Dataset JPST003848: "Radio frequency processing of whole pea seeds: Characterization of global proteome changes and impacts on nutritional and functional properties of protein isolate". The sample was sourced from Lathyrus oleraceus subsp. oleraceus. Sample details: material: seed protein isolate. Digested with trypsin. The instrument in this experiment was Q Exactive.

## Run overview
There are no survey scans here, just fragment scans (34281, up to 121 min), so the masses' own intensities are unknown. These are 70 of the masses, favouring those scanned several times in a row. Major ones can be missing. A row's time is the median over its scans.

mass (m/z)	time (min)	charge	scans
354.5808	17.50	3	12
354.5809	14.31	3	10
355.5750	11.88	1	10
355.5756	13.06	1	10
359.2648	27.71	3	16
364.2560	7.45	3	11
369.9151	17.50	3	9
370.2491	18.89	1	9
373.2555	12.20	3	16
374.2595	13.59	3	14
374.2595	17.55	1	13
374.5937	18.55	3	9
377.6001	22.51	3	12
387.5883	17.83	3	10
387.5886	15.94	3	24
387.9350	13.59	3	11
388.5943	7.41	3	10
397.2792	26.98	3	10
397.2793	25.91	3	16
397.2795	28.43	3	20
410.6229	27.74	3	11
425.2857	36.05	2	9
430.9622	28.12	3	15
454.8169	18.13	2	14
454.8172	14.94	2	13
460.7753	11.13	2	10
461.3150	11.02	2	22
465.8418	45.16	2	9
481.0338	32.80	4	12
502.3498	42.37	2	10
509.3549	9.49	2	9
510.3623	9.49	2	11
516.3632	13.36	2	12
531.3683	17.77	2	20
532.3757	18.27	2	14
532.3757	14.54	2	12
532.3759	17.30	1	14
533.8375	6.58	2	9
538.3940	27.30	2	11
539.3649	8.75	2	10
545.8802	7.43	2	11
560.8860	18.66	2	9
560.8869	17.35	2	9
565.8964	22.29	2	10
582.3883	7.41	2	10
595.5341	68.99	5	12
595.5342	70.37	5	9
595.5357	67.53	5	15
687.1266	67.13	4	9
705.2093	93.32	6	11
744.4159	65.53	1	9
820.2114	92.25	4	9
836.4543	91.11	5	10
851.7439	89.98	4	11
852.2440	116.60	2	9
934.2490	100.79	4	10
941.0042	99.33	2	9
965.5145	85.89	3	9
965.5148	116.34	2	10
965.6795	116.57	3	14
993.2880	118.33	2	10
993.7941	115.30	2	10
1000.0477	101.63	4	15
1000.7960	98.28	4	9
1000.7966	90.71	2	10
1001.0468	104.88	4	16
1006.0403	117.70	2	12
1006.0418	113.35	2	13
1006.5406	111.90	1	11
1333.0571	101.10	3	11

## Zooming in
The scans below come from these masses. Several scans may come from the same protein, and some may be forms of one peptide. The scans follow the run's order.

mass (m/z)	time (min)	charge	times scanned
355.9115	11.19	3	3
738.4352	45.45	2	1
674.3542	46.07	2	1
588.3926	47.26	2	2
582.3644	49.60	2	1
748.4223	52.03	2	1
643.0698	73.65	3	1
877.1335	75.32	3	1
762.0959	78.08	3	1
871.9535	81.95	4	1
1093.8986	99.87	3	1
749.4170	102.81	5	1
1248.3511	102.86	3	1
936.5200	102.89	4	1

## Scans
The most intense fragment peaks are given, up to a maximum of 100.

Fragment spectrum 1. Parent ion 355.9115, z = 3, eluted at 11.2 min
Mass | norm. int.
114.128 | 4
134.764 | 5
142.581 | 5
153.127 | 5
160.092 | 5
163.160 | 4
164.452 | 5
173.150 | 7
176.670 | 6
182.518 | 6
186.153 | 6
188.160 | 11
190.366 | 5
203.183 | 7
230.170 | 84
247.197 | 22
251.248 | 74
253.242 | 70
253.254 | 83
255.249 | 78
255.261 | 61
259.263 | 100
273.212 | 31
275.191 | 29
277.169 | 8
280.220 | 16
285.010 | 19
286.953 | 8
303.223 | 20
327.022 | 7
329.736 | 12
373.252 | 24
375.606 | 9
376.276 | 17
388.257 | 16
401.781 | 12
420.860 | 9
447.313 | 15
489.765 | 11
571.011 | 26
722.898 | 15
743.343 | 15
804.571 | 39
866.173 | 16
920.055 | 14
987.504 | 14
Candidate: none found

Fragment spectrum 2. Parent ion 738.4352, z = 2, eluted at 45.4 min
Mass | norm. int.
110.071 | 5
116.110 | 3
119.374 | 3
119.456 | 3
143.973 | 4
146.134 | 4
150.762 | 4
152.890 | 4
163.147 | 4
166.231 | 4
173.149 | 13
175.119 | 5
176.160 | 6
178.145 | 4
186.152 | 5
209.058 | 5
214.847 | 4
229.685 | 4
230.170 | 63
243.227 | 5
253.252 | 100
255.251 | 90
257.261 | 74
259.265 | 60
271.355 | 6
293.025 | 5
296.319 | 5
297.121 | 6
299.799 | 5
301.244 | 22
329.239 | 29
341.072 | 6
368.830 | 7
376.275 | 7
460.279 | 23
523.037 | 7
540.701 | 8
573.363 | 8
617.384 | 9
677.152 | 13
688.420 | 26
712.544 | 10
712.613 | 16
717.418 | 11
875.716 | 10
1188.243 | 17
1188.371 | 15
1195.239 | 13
Candidate: (tmt)-VMISGAPASGK(tmt) (fair)
Fragment annotation: {"230.17": "whole tag", "301.24": "a1", "329.24": "b1", "376.28": "y1", "460.28": "b2", "573.36": "b3", "688.42": "y5", "717.42": "b5"}

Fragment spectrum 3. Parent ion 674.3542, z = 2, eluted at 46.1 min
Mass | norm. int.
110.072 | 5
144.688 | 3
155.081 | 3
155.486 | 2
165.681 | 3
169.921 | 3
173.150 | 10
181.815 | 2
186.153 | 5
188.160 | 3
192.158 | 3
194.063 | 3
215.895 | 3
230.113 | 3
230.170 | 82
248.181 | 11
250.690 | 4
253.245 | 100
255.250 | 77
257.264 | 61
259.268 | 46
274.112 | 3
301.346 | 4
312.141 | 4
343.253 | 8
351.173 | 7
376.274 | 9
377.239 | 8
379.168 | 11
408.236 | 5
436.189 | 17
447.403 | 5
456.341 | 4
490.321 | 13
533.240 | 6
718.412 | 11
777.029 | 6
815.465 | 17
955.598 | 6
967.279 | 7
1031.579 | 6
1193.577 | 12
Candidate: [+229.1629]-C[+45.9877]GPPPMNK[+229.1629] (good)
Fragment annotation: {"230.17": "whole tag", "351.17": "a1", "376.27": "y1", "379.17": "b1", "408.24": "y5(2+)", "436.19": "b2", "490.32": "y2", "533.24": "b3", "718.41": "y4", "815.47": "y5"}

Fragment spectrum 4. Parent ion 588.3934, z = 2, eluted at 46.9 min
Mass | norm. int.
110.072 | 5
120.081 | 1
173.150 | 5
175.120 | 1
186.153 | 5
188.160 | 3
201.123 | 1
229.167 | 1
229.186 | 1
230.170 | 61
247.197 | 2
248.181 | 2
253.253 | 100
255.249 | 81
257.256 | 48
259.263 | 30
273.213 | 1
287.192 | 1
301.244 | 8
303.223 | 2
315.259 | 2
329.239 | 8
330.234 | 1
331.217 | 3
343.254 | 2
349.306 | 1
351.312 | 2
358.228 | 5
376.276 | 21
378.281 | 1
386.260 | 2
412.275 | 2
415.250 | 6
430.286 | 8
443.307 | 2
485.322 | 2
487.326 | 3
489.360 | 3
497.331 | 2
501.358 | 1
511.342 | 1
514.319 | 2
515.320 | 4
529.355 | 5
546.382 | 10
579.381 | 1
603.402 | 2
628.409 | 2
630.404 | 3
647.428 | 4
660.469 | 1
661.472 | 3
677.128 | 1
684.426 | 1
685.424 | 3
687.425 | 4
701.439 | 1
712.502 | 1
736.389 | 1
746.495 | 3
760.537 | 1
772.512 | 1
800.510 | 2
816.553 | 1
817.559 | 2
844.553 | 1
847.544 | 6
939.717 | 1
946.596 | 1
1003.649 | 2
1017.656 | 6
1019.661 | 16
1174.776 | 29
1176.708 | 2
Candidate: (tmt)-VTVTGLK(tmt) (firm)
Fragment annotation: {"230.17": "whole tag", "301.24": "a1", "329.24": "b1", "376.28": "y1", "412.28": "b2-18", "430.29": "b2", "489.36": "y2", "501.36": "a3", "511.34": "b3-18", "529.36": "b3", "546.38": "y3", "579.38": "precursor-18(2+)", "630.40": "b4", "647.43": "y4", "687.43": "b5", "746.50": "y5", "772.51": "a6", "800.51": "b6", "847.54": "y6"}

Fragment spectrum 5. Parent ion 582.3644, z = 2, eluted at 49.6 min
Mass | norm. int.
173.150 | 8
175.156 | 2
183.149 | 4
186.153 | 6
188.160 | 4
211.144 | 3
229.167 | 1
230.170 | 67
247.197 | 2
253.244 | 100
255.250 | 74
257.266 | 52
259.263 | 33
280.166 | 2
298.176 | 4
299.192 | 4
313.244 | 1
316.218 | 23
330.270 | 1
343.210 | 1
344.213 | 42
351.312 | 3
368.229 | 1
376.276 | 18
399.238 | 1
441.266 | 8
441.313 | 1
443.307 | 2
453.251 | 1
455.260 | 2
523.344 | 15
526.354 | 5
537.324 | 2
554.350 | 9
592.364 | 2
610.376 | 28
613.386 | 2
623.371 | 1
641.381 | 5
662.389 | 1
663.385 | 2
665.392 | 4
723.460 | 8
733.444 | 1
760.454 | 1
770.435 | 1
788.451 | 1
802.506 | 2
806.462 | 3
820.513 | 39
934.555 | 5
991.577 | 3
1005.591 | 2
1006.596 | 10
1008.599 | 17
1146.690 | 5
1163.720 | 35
Candidate: (tmt)-GGPIAYK(tmt) (good)
Fragment annotation: {"230.17": "whole tag", "316.22": "a2", "344.21": "b2", "376.28": "y1", "441.27": "b3", "526.35": "a4", "554.35": "b4", "592.36": "y3-18", "610.38": "y3", "723.46": "y4", "760.45": "a6", "770.44": "b6-18", "788.45": "b6", "820.51": "y5", "1163.72": "precursor"}

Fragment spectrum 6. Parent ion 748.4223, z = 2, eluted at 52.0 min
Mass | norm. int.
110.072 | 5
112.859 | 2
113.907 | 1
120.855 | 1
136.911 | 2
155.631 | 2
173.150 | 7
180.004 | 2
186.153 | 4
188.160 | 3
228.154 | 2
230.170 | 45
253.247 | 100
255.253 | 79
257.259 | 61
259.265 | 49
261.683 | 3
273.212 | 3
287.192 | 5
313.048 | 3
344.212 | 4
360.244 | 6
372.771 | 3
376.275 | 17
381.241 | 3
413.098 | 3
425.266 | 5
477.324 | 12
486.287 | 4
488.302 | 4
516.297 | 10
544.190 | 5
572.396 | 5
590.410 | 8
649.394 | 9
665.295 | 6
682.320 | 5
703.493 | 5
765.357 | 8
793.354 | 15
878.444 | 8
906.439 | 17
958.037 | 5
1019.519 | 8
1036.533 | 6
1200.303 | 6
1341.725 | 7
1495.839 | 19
Candidate: [+229.1629]-GTQC[+45.9877]QLITK[+229.1629] (good)
Fragment annotation: {"230.17": "whole tag", "287.19": "b1", "360.24": "a2", "376.28": "y1", "477.32": "y2", "488.30": "a3", "516.30": "b3", "572.40": "y3-18", "590.41": "y3", "665.30": "b4", "703.49": "y4", "765.36": "a5", "793.35": "b5", "878.44": "a6", "906.44": "b6", "1019.52": "b7", "1495.84": "precursor"}

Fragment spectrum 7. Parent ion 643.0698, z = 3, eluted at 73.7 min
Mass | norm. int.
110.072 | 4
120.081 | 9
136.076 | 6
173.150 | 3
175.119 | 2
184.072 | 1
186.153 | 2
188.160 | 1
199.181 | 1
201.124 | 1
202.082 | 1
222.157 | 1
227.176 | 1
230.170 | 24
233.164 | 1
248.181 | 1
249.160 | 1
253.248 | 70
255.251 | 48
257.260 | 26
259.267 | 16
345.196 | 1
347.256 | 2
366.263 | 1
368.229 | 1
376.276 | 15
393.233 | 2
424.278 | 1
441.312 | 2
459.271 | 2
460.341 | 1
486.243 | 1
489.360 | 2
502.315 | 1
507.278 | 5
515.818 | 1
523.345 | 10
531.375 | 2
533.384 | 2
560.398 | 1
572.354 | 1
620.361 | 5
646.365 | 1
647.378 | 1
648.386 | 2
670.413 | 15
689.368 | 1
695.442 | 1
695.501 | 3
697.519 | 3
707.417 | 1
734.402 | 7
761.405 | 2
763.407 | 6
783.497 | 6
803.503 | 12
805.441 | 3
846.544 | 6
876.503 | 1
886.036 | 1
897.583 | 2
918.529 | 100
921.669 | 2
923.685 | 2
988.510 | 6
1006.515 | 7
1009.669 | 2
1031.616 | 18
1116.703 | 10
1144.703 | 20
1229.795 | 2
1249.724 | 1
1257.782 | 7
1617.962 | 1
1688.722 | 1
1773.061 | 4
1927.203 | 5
Candidate: (tmt)-TK(tmt)DDILLFFK(tmt) (firm)
Fragment annotation: {"120.08": "immonium F", "230.17": "whole tag", "376.28": "y1", "523.35": "y2", "620.36": "y8(2+)", "670.41": "y3", "783.50": "y4", "803.50": "b3", "918.53": "b4", "1009.67": "y6", "1031.62": "b5", "1116.70": "a6", "1144.70": "b6", "1229.80": "a7", "1257.78": "b7"}

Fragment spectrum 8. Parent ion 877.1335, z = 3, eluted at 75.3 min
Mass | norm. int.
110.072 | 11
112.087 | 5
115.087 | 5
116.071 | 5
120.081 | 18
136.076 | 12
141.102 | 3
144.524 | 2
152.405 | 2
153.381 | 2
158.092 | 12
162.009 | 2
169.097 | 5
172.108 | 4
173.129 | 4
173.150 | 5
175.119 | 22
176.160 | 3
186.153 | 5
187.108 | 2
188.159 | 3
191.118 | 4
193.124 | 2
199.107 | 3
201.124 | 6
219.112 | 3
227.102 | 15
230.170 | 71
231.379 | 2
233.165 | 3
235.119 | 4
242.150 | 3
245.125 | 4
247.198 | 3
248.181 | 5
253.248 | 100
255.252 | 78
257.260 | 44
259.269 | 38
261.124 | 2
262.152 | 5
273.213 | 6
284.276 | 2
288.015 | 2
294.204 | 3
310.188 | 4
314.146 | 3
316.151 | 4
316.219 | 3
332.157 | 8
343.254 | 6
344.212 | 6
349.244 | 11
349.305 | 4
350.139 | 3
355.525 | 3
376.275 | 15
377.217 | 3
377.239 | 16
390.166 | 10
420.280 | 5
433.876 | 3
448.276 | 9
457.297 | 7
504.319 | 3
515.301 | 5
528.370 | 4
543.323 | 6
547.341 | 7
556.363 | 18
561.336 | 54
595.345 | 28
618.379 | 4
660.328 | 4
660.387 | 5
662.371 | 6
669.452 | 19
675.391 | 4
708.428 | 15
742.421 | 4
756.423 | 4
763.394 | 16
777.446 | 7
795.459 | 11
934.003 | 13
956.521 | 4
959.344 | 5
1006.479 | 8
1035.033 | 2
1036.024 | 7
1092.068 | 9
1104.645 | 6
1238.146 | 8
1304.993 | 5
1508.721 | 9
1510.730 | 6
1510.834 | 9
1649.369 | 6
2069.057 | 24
Candidate: (tmt)-FAFLSLGRPEYLQDSDIVSSR (firm)
Fragment annotation: {"112.09": "immonium R-17", "120.08": "immonium F", "136.08": "immonium Y", "158.09": "y1-17", "175.12": "y1", "230.17": "whole tag", "245.13": "y2-17", "262.15": "y2", "316.15": "int(SDI)", "332.16": "y3-17", "349.24": "a1", "377.24": "b1", "390.17": "int(PEY)", "420.28": "a2", "448.28": "b2", "543.32": "y5-18", "561.34": "y5", "595.35": "b3", "708.43": "b4", "763.39": "y7", "777.45": "b5-18", "795.46": "b5", "934.00": "b14(2+)", "1006.48": "y9", "1035.03": "b16(2+)", "1104.65": "b8-17", "1508.72": "y13", "1510.83": "b11", "2069.06": "b16"}

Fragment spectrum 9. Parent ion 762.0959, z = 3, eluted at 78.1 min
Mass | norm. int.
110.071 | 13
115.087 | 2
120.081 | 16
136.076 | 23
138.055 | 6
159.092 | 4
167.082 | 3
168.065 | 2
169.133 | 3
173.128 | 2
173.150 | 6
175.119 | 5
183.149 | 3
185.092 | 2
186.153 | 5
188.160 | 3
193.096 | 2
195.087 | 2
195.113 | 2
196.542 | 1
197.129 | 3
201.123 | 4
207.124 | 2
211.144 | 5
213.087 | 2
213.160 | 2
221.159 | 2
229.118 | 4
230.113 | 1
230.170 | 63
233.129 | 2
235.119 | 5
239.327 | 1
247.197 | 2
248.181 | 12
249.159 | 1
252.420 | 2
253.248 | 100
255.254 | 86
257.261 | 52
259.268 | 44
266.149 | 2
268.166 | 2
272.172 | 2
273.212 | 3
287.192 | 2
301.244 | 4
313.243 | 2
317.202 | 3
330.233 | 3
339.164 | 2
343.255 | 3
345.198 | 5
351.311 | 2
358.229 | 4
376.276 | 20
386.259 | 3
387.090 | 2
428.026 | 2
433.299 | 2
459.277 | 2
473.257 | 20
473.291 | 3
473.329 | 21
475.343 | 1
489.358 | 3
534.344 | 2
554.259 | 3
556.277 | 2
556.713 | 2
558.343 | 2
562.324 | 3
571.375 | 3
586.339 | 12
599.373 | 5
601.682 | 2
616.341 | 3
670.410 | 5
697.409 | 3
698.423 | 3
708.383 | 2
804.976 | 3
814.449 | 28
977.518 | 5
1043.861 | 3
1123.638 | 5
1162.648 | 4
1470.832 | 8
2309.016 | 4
Candidate: [+229.1629]-QDLIDYLASGC[+45.9877]K[+229.1629]PK[+229.1629] (good)
Fragment annotation: {"136.08": "immonium Y", "230.17": "whole tag", "330.23": "a1", "358.23": "b1", "376.28": "y1", "473.26": "b2", "473.33": "y2", "558.34": "a3", "562.32": "y6(2+)", "586.34": "b3", "814.45": "b5", "977.52": "b6", "1123.64": "y6", "1470.83": "y9"}

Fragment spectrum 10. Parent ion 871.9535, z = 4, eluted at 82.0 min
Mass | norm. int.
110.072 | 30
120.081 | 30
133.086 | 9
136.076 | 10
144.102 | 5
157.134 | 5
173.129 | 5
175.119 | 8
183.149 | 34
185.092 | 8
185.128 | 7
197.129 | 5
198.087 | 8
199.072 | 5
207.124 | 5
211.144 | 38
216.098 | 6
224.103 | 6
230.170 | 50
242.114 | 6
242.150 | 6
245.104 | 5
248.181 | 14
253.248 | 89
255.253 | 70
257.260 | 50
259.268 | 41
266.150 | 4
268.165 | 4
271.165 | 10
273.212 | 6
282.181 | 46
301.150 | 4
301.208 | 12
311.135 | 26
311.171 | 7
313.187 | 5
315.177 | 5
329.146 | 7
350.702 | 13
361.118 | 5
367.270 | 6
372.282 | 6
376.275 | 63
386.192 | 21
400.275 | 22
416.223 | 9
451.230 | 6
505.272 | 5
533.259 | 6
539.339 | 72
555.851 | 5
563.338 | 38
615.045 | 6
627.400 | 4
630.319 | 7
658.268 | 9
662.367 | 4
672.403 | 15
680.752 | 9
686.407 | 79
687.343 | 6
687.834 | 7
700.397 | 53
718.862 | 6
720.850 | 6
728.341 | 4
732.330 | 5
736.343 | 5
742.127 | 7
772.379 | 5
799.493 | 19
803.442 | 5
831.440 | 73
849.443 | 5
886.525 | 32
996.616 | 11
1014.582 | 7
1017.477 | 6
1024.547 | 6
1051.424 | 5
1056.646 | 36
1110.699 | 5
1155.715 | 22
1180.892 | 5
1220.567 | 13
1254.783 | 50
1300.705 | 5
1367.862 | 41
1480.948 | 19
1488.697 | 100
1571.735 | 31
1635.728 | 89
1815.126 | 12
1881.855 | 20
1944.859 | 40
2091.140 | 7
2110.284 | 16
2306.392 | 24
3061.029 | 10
Candidate: (tmt)-AVYHMPTTENDM(ox)PSGSIPLALQSLFYK(tmt) (firm)
Fragment annotation: {"110.07": "immonium H", "120.08": "immonium F", "136.08": "immonium Y", "157.13": "int(LA-28)", "183.15": "int(IP-28)", "185.09": "int(PS)", "185.13": "int(LA)", "198.09": "int(QS-18)", "211.14": "int(IP)", "216.10": "int(QS)", "224.10": "int(PSG-18)", "230.17": "whole tag", "242.11": "int(PSG)", "242.15": "int(LQ)", "273.21": "a1", "282.18": "int(PLA)", "301.21": "b1", "313.19": "int(ALQ)", "329.15": "int(PSGS)", "350.70": "b4(2+)", "372.28": "a2", "376.28": "y1", "400.28": "b2", "416.22": "b5(2+)", "539.34": "y2", "563.34": "b3", "630.32": "b9(2+)", "658.27": "int(PTTEND)", "672.40": "a4", "686.41": "y3", "687.34": "b10(2+)", "700.40": "b4", "736.34": "b11-17(2+)", "799.49": "y4", "803.44": "a5", "831.44": "b5", "886.53": "y5", "1014.58": "y6", "1488.70": "b11", "1571.74": "b12-64", "1635.73": "b12"}

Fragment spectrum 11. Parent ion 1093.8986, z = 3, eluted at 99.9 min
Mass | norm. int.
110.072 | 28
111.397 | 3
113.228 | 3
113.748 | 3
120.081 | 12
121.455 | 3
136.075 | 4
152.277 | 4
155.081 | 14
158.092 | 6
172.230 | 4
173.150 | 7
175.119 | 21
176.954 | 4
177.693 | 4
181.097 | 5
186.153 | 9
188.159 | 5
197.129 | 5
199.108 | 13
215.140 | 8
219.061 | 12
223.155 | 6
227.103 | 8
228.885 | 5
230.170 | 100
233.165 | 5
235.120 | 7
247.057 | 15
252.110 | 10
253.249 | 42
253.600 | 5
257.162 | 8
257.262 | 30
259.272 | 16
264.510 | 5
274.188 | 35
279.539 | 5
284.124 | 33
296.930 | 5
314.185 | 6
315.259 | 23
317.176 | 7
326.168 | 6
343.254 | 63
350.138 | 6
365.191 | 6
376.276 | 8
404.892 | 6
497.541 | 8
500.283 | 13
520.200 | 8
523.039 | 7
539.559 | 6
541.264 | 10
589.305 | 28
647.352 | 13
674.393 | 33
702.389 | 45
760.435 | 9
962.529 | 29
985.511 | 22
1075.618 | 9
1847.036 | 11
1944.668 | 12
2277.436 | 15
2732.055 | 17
Candidate: [+229.1629]-LPC[+45.9877]IPGELPTLNDWENHLTTIFPEVR (good)
Fragment annotation: {"110.07": "immonium H", "120.08": "immonium F", "158.09": "y1-17", "175.12": "y1", "230.17": "whole tag", "257.16": "y2-17", "274.19": "y2", "284.12": "int(PGE)", "315.26": "a1", "326.17": "int(PEV)", "343.25": "b1", "365.19": "int(NHL)", "500.28": "y4", "541.26": "int(PTLND)", "589.31": "b3", "647.35": "y5", "674.39": "a4", "702.39": "b4", "760.44": "y6", "962.53": "y8", "985.51": "b7", "1075.62": "y9"}

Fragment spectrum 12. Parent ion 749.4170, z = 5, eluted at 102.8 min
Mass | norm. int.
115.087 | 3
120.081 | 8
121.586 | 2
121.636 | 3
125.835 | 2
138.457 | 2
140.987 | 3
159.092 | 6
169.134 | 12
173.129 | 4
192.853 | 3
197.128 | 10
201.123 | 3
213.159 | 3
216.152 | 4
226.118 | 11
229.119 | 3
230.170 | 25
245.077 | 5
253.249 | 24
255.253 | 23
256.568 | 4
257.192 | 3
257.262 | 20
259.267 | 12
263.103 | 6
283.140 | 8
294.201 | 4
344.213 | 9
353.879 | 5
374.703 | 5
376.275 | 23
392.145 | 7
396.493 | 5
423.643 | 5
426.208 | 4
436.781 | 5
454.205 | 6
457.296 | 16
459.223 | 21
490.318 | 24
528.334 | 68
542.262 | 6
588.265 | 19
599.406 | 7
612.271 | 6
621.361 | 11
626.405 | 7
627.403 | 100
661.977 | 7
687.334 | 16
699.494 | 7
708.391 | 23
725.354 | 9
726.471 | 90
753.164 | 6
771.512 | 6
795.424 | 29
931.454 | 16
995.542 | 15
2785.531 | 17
Candidate: (tmt)-NLAVVPQGGNTGLVGGSVPVFDEVIVSLSSMNK(tmt) (good)
Fragment annotation: {"120.08": "immonium F", "169.13": "int(VP-28)", "173.13": "int(SL-28)", "197.13": "int(VP)", "201.12": "int(SL)", "213.16": "int(LV)", "226.12": "int(PQ)", "229.12": "int(EV)", "230.17": "whole tag", "245.08": "int(DE)", "263.10": "int(FD)", "283.14": "int(PQG)", "344.21": "b1", "376.28": "y1", "392.15": "int(FDE)", "454.21": "int(PQGGN)", "457.30": "b2", "459.22": "int(PVFD)", "490.32": "y2", "528.33": "b3", "588.27": "int(PVFDE)", "599.41": "a4", "621.36": "y3", "627.40": "b4", "687.33": "int(PVFDEV)", "708.39": "y4", "726.47": "b5", "795.42": "y5", "995.54": "y7"}

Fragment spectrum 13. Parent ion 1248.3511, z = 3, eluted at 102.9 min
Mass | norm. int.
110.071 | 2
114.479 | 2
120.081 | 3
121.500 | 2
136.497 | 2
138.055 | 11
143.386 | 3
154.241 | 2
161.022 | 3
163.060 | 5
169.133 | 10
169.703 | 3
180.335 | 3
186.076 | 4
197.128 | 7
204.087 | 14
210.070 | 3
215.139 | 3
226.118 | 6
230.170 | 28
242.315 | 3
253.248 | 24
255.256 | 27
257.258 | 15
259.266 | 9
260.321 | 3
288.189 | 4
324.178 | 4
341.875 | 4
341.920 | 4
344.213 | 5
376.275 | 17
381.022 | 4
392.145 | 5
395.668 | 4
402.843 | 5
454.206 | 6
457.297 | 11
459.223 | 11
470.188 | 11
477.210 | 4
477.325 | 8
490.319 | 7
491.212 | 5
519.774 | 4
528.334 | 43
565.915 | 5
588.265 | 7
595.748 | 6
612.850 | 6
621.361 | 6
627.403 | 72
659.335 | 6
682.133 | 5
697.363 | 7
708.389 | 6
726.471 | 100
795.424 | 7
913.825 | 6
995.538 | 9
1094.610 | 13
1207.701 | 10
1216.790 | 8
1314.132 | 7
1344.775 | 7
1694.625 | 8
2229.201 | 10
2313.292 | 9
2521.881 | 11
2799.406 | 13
Same neutral mass as scan 12, in a different charge state and at about the same time. Shared peaks include that scan's b4, b5, y1, y2, y3, y4, y5 and y7.
Candidate: (tmt)-NLAVVPQGGNTGLVGGSVPVFDEVIVSLSSMNK(tmt) (good)
Fragment annotation: {"120.08": "immonium F", "169.13": "int(VP-28)", "197.13": "int(VP)", "226.12": "int(PQ)", "230.17": "whole tag", "344.21": "b1", "376.28": "y1", "392.15": "int(FDE)", "454.21": "int(PQGGN)", "457.30": "b2", "459.22": "int(PVFD)", "490.32": "y2", "491.21": "int(VFDE)", "528.33": "b3", "588.27": "int(PVFDE)", "621.36": "y3", "627.40": "b4", "708.39": "y4", "726.47": "b5", "795.42": "y5", "995.54": "y7", "1094.61": "y8", "1207.70": "y9"}

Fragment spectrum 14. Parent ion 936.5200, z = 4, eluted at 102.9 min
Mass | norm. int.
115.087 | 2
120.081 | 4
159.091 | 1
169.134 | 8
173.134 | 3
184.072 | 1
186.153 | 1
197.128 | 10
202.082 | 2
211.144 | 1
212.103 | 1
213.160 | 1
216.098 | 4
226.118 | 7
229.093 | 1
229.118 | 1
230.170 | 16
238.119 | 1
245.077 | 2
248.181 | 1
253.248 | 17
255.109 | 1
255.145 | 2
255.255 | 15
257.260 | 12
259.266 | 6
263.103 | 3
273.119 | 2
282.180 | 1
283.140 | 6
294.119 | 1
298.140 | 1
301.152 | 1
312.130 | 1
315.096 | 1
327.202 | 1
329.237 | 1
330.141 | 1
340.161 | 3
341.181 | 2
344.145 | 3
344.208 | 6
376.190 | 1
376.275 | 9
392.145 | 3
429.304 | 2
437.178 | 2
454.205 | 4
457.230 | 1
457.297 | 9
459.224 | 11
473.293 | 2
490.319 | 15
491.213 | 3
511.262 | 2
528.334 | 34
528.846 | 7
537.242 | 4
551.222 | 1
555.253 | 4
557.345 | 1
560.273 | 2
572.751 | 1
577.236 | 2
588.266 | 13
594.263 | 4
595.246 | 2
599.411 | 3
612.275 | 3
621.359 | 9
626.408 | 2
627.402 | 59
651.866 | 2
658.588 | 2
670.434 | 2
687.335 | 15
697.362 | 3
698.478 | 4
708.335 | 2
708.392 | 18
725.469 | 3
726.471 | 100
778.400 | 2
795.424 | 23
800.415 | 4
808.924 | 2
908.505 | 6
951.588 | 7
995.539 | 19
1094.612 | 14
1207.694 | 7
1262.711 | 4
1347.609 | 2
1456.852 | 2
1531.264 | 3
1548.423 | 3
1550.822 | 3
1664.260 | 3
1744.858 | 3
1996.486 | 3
The same neutral mass as scan 12, in a different charge state and at about the same time. Shared peaks include scan 12's b4, b5, y1, y2, y3, y4, y5 and y7.
Candidate: (tmt)-NLAVVPQGGNTGLVGGSVPVFDEVIVSLSSMNK(tmt) (firm)
Fragment annotation: {"120.08": "immonium F", "169.13": "int(VP-28)", "184.07": "int(GGS-18)", "197.13": "int(VP)", "202.08": "int(GGS)", "213.16": "int(LV)", "216.10": "int(NT)", "226.12": "int(PQ)", "229.09": "int(GGN)", "229.12": "int(EV)", "230.17": "whole tag", "245.08": "int(DE)", "255.11": "int(GNT-18)", "263.10": "int(FD)", "273.12": "int(GNT)", "283.14": "int(PQG)", "301.15": "int(VGGS)", "327.20": "int(GLVG)", "330.14": "int(GGNT)", "340.16": "int(PQGG)", "341.18": "int(GSVP)", "344.15": "int(DEV)", "376.28": "y1", "392.15": "int(FDE)", "429.30": "a2", "454.21": "int(PQGGN)", "457.23": "int(DEVI)", "457.30": "b2", "459.22": "int(PVFD)", "473.29": "y2-17", "490.32": "y2", "491.21": "int(VFDE)", "528.33": "b3", "555.25": "int(PQGGNT)", "588.27": "int(PVFDE)", "599.41": "a4", "621.36": "y3", "627.40": "b4", "687.34": "int(PVFDEV)", "698.48": "a5", "708.39": "y4", "726.47": "b5", "778.40": "y5-17", "795.42": "y5", "908.51": "y6", "951.59": "b7", "995.54": "y7", "1094.61": "y8", "1207.69": "y9", "1262.71": "b11-18", "1550.82": "y12"}

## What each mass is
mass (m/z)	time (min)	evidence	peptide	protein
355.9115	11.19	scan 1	not assigned	-
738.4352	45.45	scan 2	(tmt)-VMISGAPASGK(tmt) (uncertain)	adenylate kinase (A0A9D4VTI4), if the peptide is right
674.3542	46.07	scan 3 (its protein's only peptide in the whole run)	[+229.1629]-C[+45.9877]GPPPMNK[+229.1629]	cytochrome-b5 reductase (A0A9D4XYP2) (rests on one peptide)
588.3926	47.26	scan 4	(tmt)-VTVTGLK(tmt)	Glutamate--cysteine ligase (A0A9D4VHD1)
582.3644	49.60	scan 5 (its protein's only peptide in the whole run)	(tmt)-GGPIAYK(tmt)	Tf2-1-like SH3-like domain-containing protein (A0A9D5BEV7) (rests on one peptide)
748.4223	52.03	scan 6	[+229.1629]-GTQC[+45.9877]QLITK[+229.1629]	adenylate kinase (A0A9D4VTI4)
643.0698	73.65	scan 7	(tmt)-TK(tmt)DDILLFFK(tmt)	ubiquitinyl hydrolase 1 (A0A9D4WSE1)
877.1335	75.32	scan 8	(tmt)-FAFLSLGRPEYLQDSDIVSSR	ubiquitinyl hydrolase 1 (A0A9D4WSE1)
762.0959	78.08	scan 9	[+229.1629]-QDLIDYLASGC[+45.9877]K[+229.1629]PK[+229.1629]	Glutamate--cysteine ligase (A0A9D4VHD1)
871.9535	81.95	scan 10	(tmt)-AVYHMPTTENDM(ox)PSGSIPLALQSLFYK(tmt)	ubiquitinyl hydrolase 1 (A0A9D4WSE1)
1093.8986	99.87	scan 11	[+229.1629]-LPC[+45.9877]IPGELPTLNDWENHLTTIFPEVR	Glutamate--cysteine ligase (A0A9D4VHD1)
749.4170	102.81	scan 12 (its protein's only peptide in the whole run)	(tmt)-NLAVVPQGGNTGLVGGSVPVFDEVIVSLSSMNK(tmt)	D-2-hydroxyglutarate dehydrogenase (A0A9D5BCG0) (rests on one peptide)
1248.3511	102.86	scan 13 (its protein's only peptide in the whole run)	(tmt)-NLAVVPQGGNTGLVGGSVPVFDEVIVSLSSMNK(tmt)	D-2-hydroxyglutarate dehydrogenase (A0A9D5BCG0) (rests on one peptide)
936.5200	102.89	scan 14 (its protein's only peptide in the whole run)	(tmt)-NLAVVPQGGNTGLVGGSVPVFDEVIVSLSSMNK(tmt)	D-2-hydroxyglutarate dehydrogenase (A0A9D5BCG0) (rests on one peptide)

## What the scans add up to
- Scans 4, 9 and 11: 3 peptides of Glutamate--cysteine ligase (KIW84_070891, A0A9D4VHD1). These scans cover residues 69-82, 339-364 and 421-427 of its 499 residues.
- Scans 7, 8 and 10: 3 peptides of ubiquitinyl hydrolase 1 (KIW84_053216, A0A9D4WSE1). These scans cover residues 225-251, 687-696 and 1054-1074 of its 1118 residues.